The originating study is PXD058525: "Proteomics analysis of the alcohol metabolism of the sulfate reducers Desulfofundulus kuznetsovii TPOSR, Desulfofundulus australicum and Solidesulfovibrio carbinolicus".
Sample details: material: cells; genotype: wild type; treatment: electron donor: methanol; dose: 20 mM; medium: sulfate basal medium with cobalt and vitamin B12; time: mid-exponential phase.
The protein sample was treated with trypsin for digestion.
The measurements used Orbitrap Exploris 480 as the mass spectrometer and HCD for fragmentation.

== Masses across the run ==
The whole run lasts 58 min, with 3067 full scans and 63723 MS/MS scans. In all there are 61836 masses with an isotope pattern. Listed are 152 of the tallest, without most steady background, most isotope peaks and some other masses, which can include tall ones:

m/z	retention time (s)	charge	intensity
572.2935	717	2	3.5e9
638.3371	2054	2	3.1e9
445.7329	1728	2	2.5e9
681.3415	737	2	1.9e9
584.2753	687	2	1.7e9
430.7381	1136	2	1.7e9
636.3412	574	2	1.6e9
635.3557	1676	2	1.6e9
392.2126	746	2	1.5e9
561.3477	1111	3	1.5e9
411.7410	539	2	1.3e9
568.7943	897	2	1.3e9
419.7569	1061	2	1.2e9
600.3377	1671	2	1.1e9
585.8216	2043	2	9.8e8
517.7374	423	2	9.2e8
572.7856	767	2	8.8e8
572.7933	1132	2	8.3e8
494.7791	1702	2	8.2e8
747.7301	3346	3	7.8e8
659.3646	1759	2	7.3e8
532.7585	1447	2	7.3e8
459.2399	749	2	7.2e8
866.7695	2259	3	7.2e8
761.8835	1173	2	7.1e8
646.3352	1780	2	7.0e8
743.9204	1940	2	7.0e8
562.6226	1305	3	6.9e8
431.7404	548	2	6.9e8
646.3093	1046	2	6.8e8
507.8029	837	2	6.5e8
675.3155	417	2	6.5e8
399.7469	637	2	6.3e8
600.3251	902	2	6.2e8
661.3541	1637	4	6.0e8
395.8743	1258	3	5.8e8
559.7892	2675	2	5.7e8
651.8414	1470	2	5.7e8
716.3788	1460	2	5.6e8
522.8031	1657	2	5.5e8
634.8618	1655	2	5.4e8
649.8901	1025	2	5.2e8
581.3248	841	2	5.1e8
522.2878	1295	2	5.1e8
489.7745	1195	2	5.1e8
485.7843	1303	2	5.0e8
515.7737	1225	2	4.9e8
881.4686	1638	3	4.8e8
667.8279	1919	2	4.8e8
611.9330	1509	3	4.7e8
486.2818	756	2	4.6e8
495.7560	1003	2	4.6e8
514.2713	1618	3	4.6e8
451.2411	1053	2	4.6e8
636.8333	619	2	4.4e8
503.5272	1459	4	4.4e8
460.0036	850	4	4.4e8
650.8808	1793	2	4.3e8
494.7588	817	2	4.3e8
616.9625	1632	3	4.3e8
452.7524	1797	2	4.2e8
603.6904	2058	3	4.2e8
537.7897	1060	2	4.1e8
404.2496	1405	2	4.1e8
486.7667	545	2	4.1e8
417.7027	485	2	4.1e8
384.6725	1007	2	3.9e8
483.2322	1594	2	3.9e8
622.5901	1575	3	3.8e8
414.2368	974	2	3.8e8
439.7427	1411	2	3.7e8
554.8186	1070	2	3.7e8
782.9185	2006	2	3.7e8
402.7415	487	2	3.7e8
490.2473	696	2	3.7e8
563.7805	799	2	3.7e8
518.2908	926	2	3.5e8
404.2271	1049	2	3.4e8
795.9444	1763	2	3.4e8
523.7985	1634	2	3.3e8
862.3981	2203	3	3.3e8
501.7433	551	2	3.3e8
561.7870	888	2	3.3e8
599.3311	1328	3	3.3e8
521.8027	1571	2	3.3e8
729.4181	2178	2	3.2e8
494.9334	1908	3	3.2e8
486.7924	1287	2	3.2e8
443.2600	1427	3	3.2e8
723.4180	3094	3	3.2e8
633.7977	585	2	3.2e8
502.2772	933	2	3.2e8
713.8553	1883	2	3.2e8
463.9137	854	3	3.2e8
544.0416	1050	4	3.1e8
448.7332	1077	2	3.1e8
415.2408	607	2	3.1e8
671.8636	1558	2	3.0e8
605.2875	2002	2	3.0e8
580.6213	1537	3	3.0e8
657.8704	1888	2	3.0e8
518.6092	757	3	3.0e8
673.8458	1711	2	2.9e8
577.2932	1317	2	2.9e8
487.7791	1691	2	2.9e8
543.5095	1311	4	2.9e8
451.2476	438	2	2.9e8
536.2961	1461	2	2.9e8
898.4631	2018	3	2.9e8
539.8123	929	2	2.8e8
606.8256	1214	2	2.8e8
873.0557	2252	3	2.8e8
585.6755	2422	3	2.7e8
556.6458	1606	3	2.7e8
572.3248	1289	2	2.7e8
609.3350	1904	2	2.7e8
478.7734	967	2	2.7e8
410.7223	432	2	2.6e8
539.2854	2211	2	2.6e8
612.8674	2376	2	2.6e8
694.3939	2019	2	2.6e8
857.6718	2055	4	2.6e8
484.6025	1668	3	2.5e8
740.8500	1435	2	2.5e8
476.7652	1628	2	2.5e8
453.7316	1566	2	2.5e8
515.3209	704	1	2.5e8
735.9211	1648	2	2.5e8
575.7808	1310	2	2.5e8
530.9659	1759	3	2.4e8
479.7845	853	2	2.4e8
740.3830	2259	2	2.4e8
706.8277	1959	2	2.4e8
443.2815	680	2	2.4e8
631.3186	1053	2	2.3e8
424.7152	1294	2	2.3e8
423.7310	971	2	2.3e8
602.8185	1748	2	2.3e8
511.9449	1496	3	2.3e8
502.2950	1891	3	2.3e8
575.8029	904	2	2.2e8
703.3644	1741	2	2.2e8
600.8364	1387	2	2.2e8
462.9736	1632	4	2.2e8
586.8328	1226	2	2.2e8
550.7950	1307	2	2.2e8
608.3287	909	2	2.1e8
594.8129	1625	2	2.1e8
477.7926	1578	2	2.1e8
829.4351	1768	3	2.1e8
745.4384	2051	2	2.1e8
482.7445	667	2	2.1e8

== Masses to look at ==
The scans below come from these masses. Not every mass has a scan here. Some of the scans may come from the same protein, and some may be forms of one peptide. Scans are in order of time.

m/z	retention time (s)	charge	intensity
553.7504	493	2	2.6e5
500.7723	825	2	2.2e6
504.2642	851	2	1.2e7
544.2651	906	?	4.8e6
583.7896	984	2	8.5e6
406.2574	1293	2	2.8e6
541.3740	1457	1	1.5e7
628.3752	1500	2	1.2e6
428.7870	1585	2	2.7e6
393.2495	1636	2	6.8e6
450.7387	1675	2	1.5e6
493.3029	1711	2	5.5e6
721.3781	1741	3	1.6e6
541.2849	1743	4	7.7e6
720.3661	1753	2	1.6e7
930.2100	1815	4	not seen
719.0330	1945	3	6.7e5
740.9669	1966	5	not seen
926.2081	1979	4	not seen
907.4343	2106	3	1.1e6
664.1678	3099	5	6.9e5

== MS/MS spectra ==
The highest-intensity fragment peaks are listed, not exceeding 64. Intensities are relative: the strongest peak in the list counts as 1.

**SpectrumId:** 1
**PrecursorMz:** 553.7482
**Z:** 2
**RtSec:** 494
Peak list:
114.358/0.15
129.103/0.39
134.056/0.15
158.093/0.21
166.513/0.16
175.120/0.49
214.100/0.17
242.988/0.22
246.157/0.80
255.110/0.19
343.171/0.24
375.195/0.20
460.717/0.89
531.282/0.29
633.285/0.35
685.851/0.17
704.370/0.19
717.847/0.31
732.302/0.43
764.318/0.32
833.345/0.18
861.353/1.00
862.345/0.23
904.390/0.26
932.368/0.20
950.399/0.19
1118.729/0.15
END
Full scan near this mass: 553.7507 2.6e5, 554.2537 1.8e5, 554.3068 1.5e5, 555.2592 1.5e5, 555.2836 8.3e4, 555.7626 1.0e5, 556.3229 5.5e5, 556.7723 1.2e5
Fragment annotation:
175.120  y1+
246.157  y2+
375.195  y3+
633.285  y5+
764.318  y6+
460.717  y7++
343.171  b3+
732.302  b6+
861.353  b7+
932.368  b8+
158.093  y1-NH3+
833.345  a7+
904.390  a8+
Possible peptides:
1. ADRMEEEAR 0.90
Source protein: Global transcriptional regulator CodY (codY, A0A1M5BH74, Desulfofundulus australicus)

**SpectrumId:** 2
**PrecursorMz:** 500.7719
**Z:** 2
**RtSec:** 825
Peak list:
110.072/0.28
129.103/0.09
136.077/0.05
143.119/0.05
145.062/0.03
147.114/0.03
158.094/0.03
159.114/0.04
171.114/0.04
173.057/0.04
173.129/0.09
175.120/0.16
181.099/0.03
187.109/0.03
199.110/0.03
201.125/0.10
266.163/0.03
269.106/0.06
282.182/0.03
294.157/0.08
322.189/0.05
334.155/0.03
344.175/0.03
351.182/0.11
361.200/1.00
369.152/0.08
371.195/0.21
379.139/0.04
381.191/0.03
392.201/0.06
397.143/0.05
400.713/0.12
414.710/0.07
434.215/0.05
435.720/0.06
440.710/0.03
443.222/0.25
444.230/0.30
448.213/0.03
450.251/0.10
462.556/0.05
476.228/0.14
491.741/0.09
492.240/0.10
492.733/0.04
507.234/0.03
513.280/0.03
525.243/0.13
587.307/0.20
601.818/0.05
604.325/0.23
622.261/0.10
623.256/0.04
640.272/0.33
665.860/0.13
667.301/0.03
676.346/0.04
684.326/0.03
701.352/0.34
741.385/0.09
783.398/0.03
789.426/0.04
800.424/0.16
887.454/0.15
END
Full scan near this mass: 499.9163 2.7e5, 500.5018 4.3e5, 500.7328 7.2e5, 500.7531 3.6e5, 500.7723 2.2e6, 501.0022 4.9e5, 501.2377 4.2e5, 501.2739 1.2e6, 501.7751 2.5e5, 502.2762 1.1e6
Fragment annotation:
175.120  y1+
322.189  y2+
450.251  y3+
587.307  y4+
294.157  y4++
701.352  y5+
351.182  y5++
800.424  y6+
400.713  y6++
887.454  y7+
444.230  y7++
201.125  b2+
158.094  y1-NH3+
684.326  y5-NH3+
783.398  y6-NH3+
392.201  y6-NH3++
435.720  y7-NH3++
282.182  b3-H2O+
173.129  a2+
110.072  imm. H
Possible peptides:
1. LSVNHQFR 0.99
Source protein: Peptidase S41 (C3Y92_08040, A0A4V0YQR1, Solidesulfovibrio carbinolicus)

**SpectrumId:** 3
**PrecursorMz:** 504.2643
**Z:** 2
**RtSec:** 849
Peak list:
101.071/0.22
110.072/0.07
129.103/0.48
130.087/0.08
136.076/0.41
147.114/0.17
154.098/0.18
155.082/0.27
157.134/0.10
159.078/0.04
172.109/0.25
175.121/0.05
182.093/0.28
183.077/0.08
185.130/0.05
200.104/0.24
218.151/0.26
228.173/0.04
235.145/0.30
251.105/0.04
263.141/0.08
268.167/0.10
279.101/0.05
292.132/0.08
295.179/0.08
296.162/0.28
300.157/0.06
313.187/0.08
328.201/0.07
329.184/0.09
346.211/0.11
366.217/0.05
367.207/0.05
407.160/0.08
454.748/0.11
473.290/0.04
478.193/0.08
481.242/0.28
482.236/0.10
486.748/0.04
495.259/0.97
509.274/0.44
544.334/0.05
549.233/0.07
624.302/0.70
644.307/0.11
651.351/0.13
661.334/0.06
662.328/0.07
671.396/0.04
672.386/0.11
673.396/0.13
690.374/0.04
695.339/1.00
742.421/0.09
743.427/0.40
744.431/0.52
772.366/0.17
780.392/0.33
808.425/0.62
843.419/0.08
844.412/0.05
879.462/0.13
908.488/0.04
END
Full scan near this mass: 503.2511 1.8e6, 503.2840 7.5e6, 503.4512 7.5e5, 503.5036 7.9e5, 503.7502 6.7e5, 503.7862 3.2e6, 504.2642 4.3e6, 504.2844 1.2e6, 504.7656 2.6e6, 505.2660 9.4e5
Fragment annotation:
147.114  y1+
218.151  y2+
346.211  y3+
509.274  y4+
624.302  y5+
695.339  y6+
808.425  y7+
879.462  y8+
200.104  b2+
313.187  b3+
129.103  y1-H2O+
130.087  y1-NH3+
328.201  y3-H2O+
329.184  y3-NH3+
182.093  b2-H2O+
183.077  b2-NH3+
295.179  b3-H2O+
296.162  b3-NH3+
366.217  b4-H2O+
481.242  b5-H2O+
644.307  b6-H2O+
772.366  b7-H2O+
101.071  a1+
172.109  a2+
495.259  prec-H2O++
157.134  internal AL-CO
185.130  internal AL
251.105  internal DY-CO
279.101  internal DY
292.132  internal YQ
300.157  internal LAD
407.160  internal DYQ
478.193  internal ADYQ
136.076  imm. Y
Possible peptides:
1. QALADYQAK 0.99
Source protein: Peptidase S41 (C3Y92_08040, A0A4V0YQR1, Solidesulfovibrio carbinolicus)

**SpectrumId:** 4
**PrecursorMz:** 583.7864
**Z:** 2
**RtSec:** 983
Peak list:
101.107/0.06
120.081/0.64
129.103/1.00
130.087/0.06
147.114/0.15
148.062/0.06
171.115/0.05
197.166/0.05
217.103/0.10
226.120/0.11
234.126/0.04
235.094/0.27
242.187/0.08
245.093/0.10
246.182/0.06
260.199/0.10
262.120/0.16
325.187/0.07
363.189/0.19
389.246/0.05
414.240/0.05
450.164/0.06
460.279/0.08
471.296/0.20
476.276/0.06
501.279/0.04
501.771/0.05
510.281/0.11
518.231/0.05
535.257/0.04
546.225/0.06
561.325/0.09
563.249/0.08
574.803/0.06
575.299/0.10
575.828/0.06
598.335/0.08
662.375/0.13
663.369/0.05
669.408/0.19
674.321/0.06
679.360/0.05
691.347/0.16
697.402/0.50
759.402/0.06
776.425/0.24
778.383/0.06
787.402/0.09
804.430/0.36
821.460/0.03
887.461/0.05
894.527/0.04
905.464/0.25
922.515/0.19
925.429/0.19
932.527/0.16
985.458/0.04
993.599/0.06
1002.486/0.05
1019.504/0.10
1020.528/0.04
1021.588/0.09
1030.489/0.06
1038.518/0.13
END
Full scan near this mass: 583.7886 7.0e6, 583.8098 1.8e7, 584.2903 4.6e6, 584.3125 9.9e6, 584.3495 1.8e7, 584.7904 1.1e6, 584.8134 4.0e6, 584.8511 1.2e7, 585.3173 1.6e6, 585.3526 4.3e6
Fragment annotation:
147.114  y1+
260.199  y2+
389.246  y3+
460.279  y4+
561.325  y5+
662.375  y6+
776.425  y7+
905.464  y8+
1019.504  y9+
262.120  b2+
129.103  y1-H2O+
130.087  y1-NH3+
1002.486  y9-NH3+
245.093  b2-NH3+
234.126  a2+
101.107  imm. K
120.081  imm. F
Possible peptides:
1. FNENTTAELK 0.90
Source protein: Peptidase S41 (C3Y92_08040, A0A4V0YQR1, Solidesulfovibrio carbinolicus)
Likely also present: KLGDNYLKSE (2+, m/z 583.81): y1+ 148.062, y2+ 235.094, b2+ 242.187, y3+ 363.189, b4+ 414.240, y4+ 476.276, b6+ 691.347, b7+ 804.430, y8+ 925.429, b8+ 932.527, y9+ 1038.518

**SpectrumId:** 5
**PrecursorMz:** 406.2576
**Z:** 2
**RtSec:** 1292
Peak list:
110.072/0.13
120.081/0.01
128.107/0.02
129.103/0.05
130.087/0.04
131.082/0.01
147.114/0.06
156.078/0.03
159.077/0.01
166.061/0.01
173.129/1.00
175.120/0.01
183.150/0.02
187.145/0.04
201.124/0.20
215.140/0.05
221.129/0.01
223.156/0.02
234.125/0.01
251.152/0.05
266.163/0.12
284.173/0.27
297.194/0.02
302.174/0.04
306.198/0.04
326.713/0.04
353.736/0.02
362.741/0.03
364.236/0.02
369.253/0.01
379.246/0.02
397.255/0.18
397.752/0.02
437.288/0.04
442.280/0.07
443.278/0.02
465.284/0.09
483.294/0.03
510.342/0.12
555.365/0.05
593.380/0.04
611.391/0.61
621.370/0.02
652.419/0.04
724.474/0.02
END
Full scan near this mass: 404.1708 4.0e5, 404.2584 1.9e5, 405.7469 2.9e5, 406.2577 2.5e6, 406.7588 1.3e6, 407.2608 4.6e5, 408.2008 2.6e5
Fragment annotation:
147.114  y1+
284.173  y2+
397.255  y3+
510.342  y4+
611.391  y5+
306.198  y5++
724.474  y6+
362.741  y6++
201.124  b2+
302.174  b3+
129.103  y1-H2O+
130.087  y1-NH3+
266.163  y2-H2O+
379.246  y3-H2O+
593.380  y5-H2O+
297.194  y5-H2O++
353.736  y6-H2O++
173.129  a2+
187.145  internal LT-CO
215.140  internal LT
223.156  internal IH-CO
251.152  internal IH
364.236  internal LIH
465.284  internal TLIH
110.072  imm. H
Possible peptides:
1. SLTLIHK 0.99
Source protein: Peptidase S41 (C3Y92_08040, A0A4V0YQR1, Solidesulfovibrio carbinolicus)

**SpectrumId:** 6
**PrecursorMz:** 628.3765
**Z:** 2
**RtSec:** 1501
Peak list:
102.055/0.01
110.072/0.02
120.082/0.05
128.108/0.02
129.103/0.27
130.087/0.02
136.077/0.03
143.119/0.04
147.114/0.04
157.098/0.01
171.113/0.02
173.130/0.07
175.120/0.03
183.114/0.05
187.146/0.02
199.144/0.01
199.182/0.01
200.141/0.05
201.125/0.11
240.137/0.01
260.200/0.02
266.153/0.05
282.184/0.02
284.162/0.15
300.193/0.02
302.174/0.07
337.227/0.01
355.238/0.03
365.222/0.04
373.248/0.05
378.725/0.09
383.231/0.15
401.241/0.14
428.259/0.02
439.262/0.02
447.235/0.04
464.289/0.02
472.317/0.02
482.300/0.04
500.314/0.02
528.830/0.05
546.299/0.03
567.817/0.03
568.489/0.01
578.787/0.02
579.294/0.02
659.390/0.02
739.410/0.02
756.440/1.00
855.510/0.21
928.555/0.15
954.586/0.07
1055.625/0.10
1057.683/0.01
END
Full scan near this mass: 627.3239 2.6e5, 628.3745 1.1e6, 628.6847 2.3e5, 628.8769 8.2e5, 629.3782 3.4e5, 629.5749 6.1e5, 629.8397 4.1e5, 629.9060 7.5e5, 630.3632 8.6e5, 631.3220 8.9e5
Fragment annotation:
175.120  y1+
447.235  y5+
546.299  y6+
659.390  y7+
756.440  y8+
378.725  y8++
855.510  y9+
428.259  y9++
954.586  y10+
1055.625  y11+
201.125  b2+
302.174  b3+
401.241  b4+
500.314  b5+
739.410  y8-NH3+
183.114  b2-H2O+
284.162  b3-H2O+
383.231  b4-H2O+
482.300  b5-H2O+
173.130  a2+
373.248  a4+
472.317  a5+
129.103  internal VG-CO
157.098  internal VG
199.144  internal VV
282.184  internal TVV-H2O
300.193  internal TVV
Possible peptides:
1. VTTVVPIVGAGSR 0.99
Source protein: Global transcriptional regulator CodY (codY, A0A1M5BH74, Desulfofundulus australicus)

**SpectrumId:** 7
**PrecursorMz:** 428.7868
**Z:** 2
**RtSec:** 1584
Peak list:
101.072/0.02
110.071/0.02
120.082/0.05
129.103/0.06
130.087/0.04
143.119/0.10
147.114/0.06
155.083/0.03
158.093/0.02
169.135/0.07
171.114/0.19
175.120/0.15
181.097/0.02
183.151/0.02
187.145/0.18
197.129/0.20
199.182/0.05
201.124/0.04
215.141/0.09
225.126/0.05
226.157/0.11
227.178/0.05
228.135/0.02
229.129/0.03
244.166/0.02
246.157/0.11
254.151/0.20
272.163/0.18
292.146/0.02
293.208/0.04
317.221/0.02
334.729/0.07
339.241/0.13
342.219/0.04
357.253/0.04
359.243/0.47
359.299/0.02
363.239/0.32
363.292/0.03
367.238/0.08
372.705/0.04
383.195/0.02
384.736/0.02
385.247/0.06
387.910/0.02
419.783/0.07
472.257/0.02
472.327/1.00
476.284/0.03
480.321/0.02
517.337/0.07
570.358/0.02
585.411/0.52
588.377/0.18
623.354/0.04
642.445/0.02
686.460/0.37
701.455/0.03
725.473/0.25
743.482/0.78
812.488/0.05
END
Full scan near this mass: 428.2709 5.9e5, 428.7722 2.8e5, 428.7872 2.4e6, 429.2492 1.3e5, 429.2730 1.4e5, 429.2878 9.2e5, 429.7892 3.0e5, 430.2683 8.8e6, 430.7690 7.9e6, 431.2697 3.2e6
Fragment annotation:
175.120  y1+
246.157  y2+
359.243  y3+
472.327  y4+
585.411  y5+
293.208  y5++
686.460  y6+
743.482  y7+
171.114  b2+
272.163  b3+
385.247  b4+
158.093  y1-NH3+
229.129  y2-NH3+
342.219  y3-NH3+
334.729  y6-H2O++
725.473  y7-H2O+
363.239  y7-H2O++
254.151  b3-H2O+
367.238  b4-H2O+
480.321  b5-H2O+
143.119  a2+
244.166  a3+
357.253  a4+
419.783  prec-H2O++
187.145  internal TL-CO
197.129  internal TL-H2O
199.182  internal LI-CO
215.141  internal TL
227.178  internal LI
Possible peptides:
1. LGTLILAR 0.99
Source protein: Global transcriptional regulator CodY (codY, A0A1M5BH74, Desulfofundulus australicus)

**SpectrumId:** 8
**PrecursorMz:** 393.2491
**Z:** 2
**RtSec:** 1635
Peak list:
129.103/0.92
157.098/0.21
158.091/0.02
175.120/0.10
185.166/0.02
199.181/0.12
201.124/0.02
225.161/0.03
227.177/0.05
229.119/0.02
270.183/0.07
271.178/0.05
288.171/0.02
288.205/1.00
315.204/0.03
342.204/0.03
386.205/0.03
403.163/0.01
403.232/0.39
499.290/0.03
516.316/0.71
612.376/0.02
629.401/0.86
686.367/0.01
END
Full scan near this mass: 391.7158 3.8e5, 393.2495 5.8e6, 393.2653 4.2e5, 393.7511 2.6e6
Fragment annotation:
175.120  y1+
288.205  y2+
403.232  y3+
516.316  y4+
629.401  y5+
315.204  y5++
157.098  b2+
270.183  b3+
158.091  y1-NH3+
271.178  y2-NH3+
386.205  y3-NH3+
499.290  y4-NH3+
612.376  y5-NH3+
129.103  a2+
199.181  internal IL-CO
201.124  internal LD-CO
227.177  internal IL
229.119  internal LD
342.204  internal ILD
Possible peptides:
1. GVILDLR 0.98
Source protein: Peptidase S41 (C3Y92_08040, A0A4V0YQR1, Solidesulfovibrio carbinolicus)

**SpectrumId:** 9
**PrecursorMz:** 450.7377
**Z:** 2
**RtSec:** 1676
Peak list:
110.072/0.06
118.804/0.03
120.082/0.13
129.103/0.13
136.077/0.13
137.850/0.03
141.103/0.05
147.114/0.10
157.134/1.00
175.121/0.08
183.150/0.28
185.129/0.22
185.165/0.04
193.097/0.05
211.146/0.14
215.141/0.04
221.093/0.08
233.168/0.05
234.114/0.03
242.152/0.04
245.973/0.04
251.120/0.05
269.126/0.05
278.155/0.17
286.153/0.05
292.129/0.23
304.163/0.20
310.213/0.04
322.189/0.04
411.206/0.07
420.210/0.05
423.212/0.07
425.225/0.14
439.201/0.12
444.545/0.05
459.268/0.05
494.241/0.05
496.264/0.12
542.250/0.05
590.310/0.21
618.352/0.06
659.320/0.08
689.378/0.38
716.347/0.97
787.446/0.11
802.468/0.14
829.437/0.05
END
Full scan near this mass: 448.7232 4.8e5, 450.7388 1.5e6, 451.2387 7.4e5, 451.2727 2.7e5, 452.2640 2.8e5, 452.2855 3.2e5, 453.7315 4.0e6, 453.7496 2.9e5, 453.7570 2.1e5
Fragment annotation:
147.114  y1+
278.155  y2+
425.225  y3+
496.264  y4+
659.320  y5+
716.347  y6+
829.437  y7+
185.129  b2+
242.152  b3+
129.103  y1-H2O+
157.134  a2+
193.097  internal GY-CO
221.093  internal GY
292.129  internal GYA
439.201  internal GYAF
120.082  imm. F
136.077  imm. Y
Possible peptides:
1. ALGYAFMK 0.99
Source protein: Global transcriptional regulator CodY (codY, A0A1M5BH74, Desulfofundulus australicus)

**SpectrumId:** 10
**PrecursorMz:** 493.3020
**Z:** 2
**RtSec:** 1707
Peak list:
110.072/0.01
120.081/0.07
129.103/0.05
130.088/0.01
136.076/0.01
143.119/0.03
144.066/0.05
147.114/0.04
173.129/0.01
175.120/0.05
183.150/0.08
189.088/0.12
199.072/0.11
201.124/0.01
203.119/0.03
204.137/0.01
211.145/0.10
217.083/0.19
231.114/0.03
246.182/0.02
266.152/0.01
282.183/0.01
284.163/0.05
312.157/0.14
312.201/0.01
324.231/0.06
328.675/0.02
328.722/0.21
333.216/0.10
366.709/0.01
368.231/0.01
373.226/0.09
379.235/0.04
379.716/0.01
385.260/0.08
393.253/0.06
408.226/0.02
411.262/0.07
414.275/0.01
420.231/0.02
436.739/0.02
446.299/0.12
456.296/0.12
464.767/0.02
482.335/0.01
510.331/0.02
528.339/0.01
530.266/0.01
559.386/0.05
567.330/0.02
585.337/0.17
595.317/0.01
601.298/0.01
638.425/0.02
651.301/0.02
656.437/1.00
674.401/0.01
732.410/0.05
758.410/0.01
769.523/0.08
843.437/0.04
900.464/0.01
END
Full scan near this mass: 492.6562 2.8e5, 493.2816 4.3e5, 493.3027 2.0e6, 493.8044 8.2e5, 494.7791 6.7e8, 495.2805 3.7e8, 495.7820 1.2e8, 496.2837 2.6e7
Fragment annotation:
147.114  y1+
246.182  y2+
333.216  y3+
446.299  y4+
559.386  y5+
656.437  y6+
328.722  y6++
769.523  y7+
217.083  b2+
129.103  y1-H2O+
130.088  y1-NH3+
638.425  y6-H2O+
199.072  b2-H2O+
312.157  b3-H2O+
189.088  a2+
173.129  internal IS-CO
183.150  internal IP-CO
201.124  internal IS
211.145  internal IP
324.231  internal IPI
411.262  internal PIIS
510.331  internal PIISV
Possible peptides:
1. DTIPIISVK 0.99
Source protein: Peptidase S41 (C3Y92_08040, A0A4V0YQR1, Solidesulfovibrio carbinolicus)

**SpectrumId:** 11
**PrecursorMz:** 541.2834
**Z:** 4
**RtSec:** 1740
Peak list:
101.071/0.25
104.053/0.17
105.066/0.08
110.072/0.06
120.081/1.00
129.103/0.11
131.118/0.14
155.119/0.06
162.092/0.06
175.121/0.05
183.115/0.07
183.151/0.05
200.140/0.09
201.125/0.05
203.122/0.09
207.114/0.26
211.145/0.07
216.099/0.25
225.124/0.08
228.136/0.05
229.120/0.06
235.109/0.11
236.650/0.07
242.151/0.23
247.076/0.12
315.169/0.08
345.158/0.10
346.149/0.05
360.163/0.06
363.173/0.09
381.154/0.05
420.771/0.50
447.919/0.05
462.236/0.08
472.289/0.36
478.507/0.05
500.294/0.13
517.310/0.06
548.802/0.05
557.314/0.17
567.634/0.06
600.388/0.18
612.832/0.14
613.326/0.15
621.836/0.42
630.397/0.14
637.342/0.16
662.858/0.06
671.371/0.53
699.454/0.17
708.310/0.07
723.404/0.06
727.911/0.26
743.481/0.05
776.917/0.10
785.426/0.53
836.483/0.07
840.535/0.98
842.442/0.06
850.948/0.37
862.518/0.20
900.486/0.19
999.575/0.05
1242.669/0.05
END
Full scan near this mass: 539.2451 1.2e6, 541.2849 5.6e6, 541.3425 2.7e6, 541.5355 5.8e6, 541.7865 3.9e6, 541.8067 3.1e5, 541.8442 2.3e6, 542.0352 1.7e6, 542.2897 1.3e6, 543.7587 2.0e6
Fragment annotation:
175.121  y1+
472.289  y4+
236.650  y4++
600.388  y5+
699.454  y6+
862.518  y7+
999.575  y8+
500.294  y8++
557.314  y9++
1242.669  y10+
621.836  y10++
671.371  y11++
447.919  y11+++
727.911  y12++
785.426  y13++
850.948  y14++
567.634  y14+++
900.486  y15++
235.109  b2+
363.173  b3+
462.236  b4+
708.310  b6+
228.136  y4-NH3++
548.802  y9-NH3++
612.832  y10-H2O++
613.326  y10-NH3++
662.858  y11-NH3++
776.917  y13-NH3++
842.442  y14-NH3++
345.158  b3-H2O+
207.114  a2+
183.115  internal VT-H2O
201.125  internal VT
216.099  internal SQ
229.120  internal DL
247.076  internal MD
315.169  internal SQV
360.163  internal MDL
381.154  internal ENH
101.071  imm. Q
104.053  imm. M
110.072  imm. H
120.081  imm. F
Possible peptides:
1. FSQVMDLVENHYVKPVTR 0.99
Source protein: Peptidase S41 (C3Y92_08040, A0A4V0YQR1, Solidesulfovibrio carbinolicus)

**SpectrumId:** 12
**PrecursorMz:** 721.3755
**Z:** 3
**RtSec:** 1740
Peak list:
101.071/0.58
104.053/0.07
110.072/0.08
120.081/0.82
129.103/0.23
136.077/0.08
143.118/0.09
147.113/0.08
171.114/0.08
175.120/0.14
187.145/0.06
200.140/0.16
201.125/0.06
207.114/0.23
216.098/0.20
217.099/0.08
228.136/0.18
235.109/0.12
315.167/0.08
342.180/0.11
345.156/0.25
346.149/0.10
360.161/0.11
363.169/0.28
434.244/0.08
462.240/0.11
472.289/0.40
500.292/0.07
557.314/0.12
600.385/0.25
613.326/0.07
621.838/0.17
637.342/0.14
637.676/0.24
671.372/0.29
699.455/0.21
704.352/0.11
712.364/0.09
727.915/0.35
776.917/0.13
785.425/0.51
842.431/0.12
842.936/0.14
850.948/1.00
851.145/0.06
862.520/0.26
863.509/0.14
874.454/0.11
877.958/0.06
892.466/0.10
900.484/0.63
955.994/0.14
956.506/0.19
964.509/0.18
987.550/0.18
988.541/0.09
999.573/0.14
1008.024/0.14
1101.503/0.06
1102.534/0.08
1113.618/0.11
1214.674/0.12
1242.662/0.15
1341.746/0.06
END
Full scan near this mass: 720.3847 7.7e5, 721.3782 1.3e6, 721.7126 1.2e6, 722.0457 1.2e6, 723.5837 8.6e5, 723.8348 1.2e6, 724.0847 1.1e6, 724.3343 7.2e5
The same neutral mass as scan 11, at another charge and at about the same time. The peaks in common include that scan's y9++, y10+, y10++, y11++, y12++, y13++, y14++ and y15++.
Fragment annotation:
175.120  y1+
472.289  y4+
600.385  y5+
699.455  y6+
862.520  y7+
999.573  y8+
500.292  y8++
1113.618  y9+
557.314  y9++
1242.662  y10+
621.838  y10++
1341.746  y11+
671.372  y11++
727.915  y12++
785.425  y13++
850.948  y14++
900.484  y15++
964.509  y16++
1008.024  y17++
235.109  b2+
363.169  b3+
462.240  b4+
228.136  y4-NH3++
613.326  y10-NH3++
776.917  y13-NH3++
842.431  y14-NH3++
955.994  y16-NH3++
217.099  b2-H2O+
345.156  b3-H2O+
207.114  a2+
434.244  a4+
201.125  internal VT
216.098  internal SQ
315.167  internal SQV
360.161  internal MDL
101.071  imm. Q
104.053  imm. M
110.072  imm. H
120.081  imm. F
136.077  imm. Y
842.936  y14-NH3++ iso1
Possible peptides:
1. FSQVMDLVENHYVKPVTR 0.99
Source protein: Peptidase S41 (C3Y92_08040, A0A4V0YQR1, Solidesulfovibrio carbinolicus)

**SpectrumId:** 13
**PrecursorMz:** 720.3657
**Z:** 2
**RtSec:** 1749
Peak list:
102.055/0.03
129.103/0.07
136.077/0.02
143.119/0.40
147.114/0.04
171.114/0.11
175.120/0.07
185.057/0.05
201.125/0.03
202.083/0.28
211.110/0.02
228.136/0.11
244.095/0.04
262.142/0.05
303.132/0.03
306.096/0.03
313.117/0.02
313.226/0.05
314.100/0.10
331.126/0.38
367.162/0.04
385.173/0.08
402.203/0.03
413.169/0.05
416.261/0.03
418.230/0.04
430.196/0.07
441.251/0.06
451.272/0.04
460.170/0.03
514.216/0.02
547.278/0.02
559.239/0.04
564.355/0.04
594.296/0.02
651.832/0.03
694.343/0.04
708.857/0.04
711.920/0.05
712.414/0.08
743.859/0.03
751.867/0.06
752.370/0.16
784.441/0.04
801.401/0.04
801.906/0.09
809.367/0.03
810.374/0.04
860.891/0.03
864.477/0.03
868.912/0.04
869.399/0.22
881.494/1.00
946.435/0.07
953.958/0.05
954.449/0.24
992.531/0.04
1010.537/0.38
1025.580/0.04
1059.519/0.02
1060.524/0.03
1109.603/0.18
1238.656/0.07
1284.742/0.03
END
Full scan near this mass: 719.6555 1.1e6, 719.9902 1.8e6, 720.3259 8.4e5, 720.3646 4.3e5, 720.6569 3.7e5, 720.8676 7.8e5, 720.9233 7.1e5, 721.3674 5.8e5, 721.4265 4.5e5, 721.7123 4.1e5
Fragment annotation:
175.120  y1+
451.272  y3+
564.355  y4+
784.441  y6+
881.494  y7+
441.251  y7++
1010.537  y8+
1109.603  y9+
1238.656  y10+
202.083  b2+
331.126  b3+
430.196  b4+
559.239  b5+
992.531  y8-H2O+
185.057  b2-NH3+
313.117  b3-H2O+
314.100  b3-NH3+
413.169  b4-NH3+
303.132  a3+
402.203  a4+
244.095  internal NE
594.296  internal PGYLY
102.055  imm. E
136.077  imm. Y
Possible peptides:
1. SNEVEPGYLYIR 0.99
Source protein: Peptidase S41 (C3Y92_08040, A0A4V0YQR1, Solidesulfovibrio carbinolicus)

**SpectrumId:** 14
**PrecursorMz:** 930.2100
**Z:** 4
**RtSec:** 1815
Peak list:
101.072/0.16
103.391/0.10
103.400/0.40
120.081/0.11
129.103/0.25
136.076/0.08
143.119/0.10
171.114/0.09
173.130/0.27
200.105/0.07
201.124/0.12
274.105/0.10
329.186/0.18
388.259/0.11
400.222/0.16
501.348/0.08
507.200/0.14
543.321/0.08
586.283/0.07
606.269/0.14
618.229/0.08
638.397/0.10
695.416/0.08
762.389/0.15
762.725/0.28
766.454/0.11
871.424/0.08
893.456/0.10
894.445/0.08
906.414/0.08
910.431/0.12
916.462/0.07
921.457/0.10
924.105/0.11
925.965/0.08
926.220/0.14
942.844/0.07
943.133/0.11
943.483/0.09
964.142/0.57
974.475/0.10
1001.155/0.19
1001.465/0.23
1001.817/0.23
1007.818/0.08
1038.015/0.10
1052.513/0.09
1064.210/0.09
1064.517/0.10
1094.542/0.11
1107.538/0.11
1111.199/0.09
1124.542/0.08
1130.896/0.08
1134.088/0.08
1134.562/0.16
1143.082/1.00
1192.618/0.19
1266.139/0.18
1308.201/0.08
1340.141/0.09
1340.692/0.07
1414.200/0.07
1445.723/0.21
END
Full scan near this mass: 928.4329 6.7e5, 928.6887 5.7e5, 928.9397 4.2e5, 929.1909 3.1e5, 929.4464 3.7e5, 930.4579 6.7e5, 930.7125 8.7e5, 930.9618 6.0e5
Fragment annotation:
916.462  y15++
1038.015  y17++
1094.542  y18++
1143.082  y19++
762.389  y19+++
1192.618  y20++
1266.139  y21++
893.456  y22+++
1445.723  y24++
964.142  y24+++
201.124  b2+
329.186  b3+
400.222  b4+
586.283  b6+
1134.088  y19-H2O++
1134.562  y19-NH3++
173.130  a2+
925.965  prec-NH3++++
507.200  internal PDFM[Oxidation]
606.269  internal PDFM[Oxidation]V
101.072  imm. Q
120.081  imm. F
762.725  y19+++ iso1
926.220  prec-NH3++++ iso1
Possible peptides:
1. SIQAEGIEPDFM[Oxidation]VPLQDTESDRDKLSVNHQFR 0.90
Source protein: Peptidase S41 (C3Y92_08040, A0A4V0YQR1, Solidesulfovibrio carbinolicus)

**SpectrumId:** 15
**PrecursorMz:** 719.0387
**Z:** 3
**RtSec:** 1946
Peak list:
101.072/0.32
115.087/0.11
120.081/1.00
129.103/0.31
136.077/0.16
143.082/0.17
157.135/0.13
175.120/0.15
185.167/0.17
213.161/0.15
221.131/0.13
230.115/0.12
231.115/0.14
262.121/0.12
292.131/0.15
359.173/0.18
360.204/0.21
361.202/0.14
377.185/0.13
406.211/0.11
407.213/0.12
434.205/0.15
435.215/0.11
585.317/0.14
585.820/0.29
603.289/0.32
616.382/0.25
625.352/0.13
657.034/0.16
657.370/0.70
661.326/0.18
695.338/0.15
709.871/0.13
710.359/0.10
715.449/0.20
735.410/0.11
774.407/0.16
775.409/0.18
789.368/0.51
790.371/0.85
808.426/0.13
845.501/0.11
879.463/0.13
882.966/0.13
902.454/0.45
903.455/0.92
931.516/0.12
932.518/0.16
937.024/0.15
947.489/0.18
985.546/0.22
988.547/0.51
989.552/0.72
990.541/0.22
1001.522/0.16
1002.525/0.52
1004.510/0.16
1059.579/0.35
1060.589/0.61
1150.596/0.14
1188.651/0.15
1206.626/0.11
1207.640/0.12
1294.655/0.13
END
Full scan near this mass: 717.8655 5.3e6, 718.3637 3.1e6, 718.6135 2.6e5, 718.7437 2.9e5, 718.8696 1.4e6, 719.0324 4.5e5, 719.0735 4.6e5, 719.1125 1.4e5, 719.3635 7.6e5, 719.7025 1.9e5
Compared with scan 3, the neutral mass is about 1147.58 Da heavier. The peaks in common include that scan's y6+, y7+ and y8+.
Fragment annotation:
695.338  y6+
808.426  y7+
879.463  y8+
882.966  y16++
947.489  y17++
1004.510  y18++
262.121  b2+
129.103  y1-H2O+
101.072  imm. Q
120.081  imm. F
136.077  imm. Y
Possible peptides:
1. FNENTTAELKQALADYQAK 0.90
Source protein: Peptidase S41 (C3Y92_08040, A0A4V0YQR1, Solidesulfovibrio carbinolicus)
Likely also present: AASGFVLWQDGGAR (2+, m/z 717.86): b2+ 143.082, y1+ 175.120, b3+ 230.115, y4+ 360.204, b5+ 434.205, y6+ 603.289, y7+ 789.368, y8+ 902.454, y9+ 1001.522

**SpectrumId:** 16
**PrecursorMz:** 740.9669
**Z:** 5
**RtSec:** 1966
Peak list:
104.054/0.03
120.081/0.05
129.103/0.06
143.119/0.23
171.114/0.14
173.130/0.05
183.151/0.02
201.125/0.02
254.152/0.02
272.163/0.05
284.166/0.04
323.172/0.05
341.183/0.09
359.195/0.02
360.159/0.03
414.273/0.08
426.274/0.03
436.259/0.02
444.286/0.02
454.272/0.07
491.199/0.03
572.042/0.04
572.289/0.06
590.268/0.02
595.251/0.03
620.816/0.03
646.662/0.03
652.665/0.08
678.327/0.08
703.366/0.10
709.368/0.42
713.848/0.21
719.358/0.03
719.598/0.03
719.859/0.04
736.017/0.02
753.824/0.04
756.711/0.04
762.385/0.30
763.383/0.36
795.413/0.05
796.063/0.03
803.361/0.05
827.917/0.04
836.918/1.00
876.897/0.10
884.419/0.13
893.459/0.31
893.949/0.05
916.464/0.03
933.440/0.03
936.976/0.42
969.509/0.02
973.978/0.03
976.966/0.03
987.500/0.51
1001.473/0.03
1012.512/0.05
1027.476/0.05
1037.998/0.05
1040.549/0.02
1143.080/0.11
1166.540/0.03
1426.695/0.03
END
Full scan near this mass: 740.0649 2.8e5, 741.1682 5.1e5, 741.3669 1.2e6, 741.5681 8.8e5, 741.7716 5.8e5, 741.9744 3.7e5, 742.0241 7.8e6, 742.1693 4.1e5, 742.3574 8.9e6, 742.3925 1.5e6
Fragment annotation: none made
Possible peptides: none found

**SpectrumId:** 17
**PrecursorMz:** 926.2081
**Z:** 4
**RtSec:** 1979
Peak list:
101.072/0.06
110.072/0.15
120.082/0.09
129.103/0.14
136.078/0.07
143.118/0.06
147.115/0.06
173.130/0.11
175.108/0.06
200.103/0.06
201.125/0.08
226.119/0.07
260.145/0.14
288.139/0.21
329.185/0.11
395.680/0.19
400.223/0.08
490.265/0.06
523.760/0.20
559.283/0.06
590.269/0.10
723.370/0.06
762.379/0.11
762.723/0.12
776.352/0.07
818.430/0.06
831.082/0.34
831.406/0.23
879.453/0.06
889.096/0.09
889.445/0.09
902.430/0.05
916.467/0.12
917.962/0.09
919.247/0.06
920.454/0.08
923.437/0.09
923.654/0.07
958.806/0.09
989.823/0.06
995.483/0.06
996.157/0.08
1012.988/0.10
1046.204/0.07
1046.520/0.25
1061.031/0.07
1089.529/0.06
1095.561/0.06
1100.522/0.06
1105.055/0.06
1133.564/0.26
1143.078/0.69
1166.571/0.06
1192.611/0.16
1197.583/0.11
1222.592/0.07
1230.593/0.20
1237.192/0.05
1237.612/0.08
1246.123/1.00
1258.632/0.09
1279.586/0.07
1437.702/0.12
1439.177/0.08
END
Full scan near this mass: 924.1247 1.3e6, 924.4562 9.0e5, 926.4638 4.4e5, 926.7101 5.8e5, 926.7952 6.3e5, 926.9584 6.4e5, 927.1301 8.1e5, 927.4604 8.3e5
Compared with scan 14, this peptide measures about 16.01 Da lighter. The peaks in common include scan 14's b2+, b3+, b4+, y15++, y19++, y19+++ and y20++. Moved by the same mass, divided by the ion's charge: that scan's y24++ to 1437.702, y24+++ to 958.806.
Fragment annotation:
916.467  y15++
1143.078  y19++
762.379  y19+++
1192.611  y20++
1437.702  y24++
958.806  y24+++
201.125  b2+
329.185  b3+
400.223  b4+
173.130  a2+
590.269  internal PDFMV
101.072  imm. Q
110.072  imm. H
120.082  imm. F
Possible peptides:
1. SIQAEGIEPDFMVPLQDTESDRDKLSVNHQFR 0.60
2. something else 0.40
Source protein: Peptidase S41 (C3Y92_08040, A0A4V0YQR1, Solidesulfovibrio carbinolicus), if the peptide is right

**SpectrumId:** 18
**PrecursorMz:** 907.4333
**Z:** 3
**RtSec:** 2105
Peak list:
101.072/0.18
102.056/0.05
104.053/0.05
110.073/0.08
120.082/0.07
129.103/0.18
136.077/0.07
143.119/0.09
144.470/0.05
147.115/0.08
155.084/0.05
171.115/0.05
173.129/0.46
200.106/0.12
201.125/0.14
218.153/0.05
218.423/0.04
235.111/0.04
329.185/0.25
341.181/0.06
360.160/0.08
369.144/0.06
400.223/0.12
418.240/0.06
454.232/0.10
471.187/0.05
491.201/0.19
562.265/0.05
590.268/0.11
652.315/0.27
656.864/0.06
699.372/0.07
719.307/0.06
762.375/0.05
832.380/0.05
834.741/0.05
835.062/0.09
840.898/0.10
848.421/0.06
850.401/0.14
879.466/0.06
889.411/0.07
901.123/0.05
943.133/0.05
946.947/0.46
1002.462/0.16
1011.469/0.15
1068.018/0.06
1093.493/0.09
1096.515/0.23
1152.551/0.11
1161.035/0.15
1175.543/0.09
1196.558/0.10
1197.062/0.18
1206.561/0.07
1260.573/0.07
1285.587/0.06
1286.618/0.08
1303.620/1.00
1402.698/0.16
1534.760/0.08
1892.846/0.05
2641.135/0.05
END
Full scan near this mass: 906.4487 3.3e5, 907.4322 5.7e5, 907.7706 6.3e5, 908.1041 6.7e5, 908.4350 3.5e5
Against scan 14, this peptide measures about 997.53 Da lighter. Recurring here: scan 14's b2+, b3+ and b4+. Moved by the same mass, divided by the ion's charge: that scan's y24++ to 946.947 (y16++ here).
Fragment annotation:
147.115  y1+
418.240  y3+
850.401  y7+
1093.493  y9+
1206.561  y10+
1303.620  y11+
652.315  y11++
1402.698  y12+
840.898  y14++
1892.846  y16+
946.947  y16++
1011.469  y17++
1068.018  y18++
1096.515  y19++
1161.035  y20++
1196.558  y21++
1260.573  y22++
201.125  b2+
329.185  b3+
400.223  b4+
699.372  b7+
129.103  y1-H2O+
832.380  y7-H2O+
1285.587  y11-H2O+
1286.618  y11-NH3+
889.411  y15-H2O++
1002.462  y17-H2O++
1152.551  y20-NH3++
173.129  a2+
143.119  internal GI-CO
171.115  internal GI
200.106  internal QA
360.160  internal PDF
454.232  internal PLQD
491.201  internal PDFM
590.268  internal PDFMV
101.072  imm. Q
102.056  imm. E
104.053  imm. M
120.082  imm. F
1197.062  y21++ iso1
Possible peptides:
1. SIQAEGIEPDFMVPLQDTESDRDK 0.99
Source protein: Peptidase S41 (C3Y92_08040, A0A4V0YQR1, Solidesulfovibrio carbinolicus)

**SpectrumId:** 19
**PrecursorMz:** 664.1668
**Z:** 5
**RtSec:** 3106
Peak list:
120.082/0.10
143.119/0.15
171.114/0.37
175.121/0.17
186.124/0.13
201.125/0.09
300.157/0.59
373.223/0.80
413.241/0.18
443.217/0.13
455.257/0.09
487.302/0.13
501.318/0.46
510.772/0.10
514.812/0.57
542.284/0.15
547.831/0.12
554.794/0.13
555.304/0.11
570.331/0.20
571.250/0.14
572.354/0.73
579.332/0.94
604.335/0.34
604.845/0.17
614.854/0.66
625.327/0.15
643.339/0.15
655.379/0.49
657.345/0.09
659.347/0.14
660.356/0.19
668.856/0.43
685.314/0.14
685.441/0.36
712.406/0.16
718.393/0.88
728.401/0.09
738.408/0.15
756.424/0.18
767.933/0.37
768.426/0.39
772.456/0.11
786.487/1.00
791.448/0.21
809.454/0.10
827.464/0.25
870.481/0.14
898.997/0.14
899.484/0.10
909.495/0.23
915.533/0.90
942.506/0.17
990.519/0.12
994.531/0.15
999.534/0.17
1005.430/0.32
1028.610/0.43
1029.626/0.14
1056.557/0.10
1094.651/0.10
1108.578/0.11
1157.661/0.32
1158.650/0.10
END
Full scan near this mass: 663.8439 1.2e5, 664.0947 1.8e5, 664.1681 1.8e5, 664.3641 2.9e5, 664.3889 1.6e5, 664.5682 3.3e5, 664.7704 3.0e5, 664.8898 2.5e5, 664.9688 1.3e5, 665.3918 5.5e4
Fragment annotation:
175.121  y1+
555.304  y4+
1094.651  y10+
547.831  y10++
712.406  y13++
791.448  y15++
870.481  y17++
898.997  y18++
942.506  y19++
999.534  y20++
685.314  b8+
994.531  b11+
990.519  y20-H2O++
Possible peptides:
1. GDGADVAVPLVVLINSGSASASEIVAGALKDHKR 0.90
Source protein: Peptidase S41 (C3Y92_08040, A0A4V0YQR1, Solidesulfovibrio carbinolicus)
Likely also present: NVNNEFATDLVVEVAQHLGDNVVR (4+, m/z 663.84): y4+ 487.302, b5+ 571.250, y8+ 909.495, b9+ 1005.430

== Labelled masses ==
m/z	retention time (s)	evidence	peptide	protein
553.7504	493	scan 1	ADRMEEEAR	codY
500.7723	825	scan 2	LSVNHQFR	Peptidase S41 (A0A4V0YQR1)
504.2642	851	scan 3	QALADYQAK	Peptidase S41 (A0A4V0YQR1)
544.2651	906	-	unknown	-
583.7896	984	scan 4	FNENTTAELK	Peptidase S41 (A0A4V0YQR1)
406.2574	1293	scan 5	SLTLIHK	Peptidase S41 (A0A4V0YQR1)
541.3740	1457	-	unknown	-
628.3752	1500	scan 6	VTTVVPIVGAGSR	codY
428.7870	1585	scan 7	LGTLILAR	codY
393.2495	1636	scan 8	GVILDLR	Peptidase S41 (A0A4V0YQR1)
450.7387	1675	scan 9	ALGYAFMK	codY
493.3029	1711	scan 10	DTIPIISVK	Peptidase S41 (A0A4V0YQR1)
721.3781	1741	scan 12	FSQVMDLVENHYVKPVTR	Peptidase S41 (A0A4V0YQR1)
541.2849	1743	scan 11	FSQVMDLVENHYVKPVTR	Peptidase S41 (A0A4V0YQR1)
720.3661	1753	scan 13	SNEVEPGYLYIR	Peptidase S41 (A0A4V0YQR1)
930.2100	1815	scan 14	SIQAEGIEPDFM[Oxidation]VPLQDTESDRDKLSVNHQFR	Peptidase S41 (A0A4V0YQR1)
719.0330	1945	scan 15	FNENTTAELKQALADYQAK	Peptidase S41 (A0A4V0YQR1)
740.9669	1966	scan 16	unknown	-
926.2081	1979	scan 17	SIQAEGIEPDFMVPLQDTESDRDKLSVNHQFR (uncertain)	Peptidase S41 (A0A4V0YQR1), if the peptide is right
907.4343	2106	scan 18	SIQAEGIEPDFMVPLQDTESDRDK	Peptidase S41 (A0A4V0YQR1)
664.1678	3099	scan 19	GDGADVAVPLVVLINSGSASASEIVAGALKDHKR	Peptidase S41 (A0A4V0YQR1)

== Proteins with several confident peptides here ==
- Scans 1, 6, 7 and 9: 4 peptides of Global transcriptional regulator CodY (codY, A0A1M5BH74, Desulfofundulus australicus). These scans cover residues 49-56, 112-132 and 161-169 of its 261 residues.
- Scans 2, 3, 4, 5, 8, 10, 11, 12, 13, 14, 15, 18 and 19: 12 peptides of Peptidase S41 (C3Y92_08040, A0A4V0YQR1, Solidesulfovibrio carbinolicus). These scans cover residues 37-54, 157-163, 176-196, 200-218, 225-231, 272-305 and 345-376 of its 428 residues. Scan 17 may belong here too.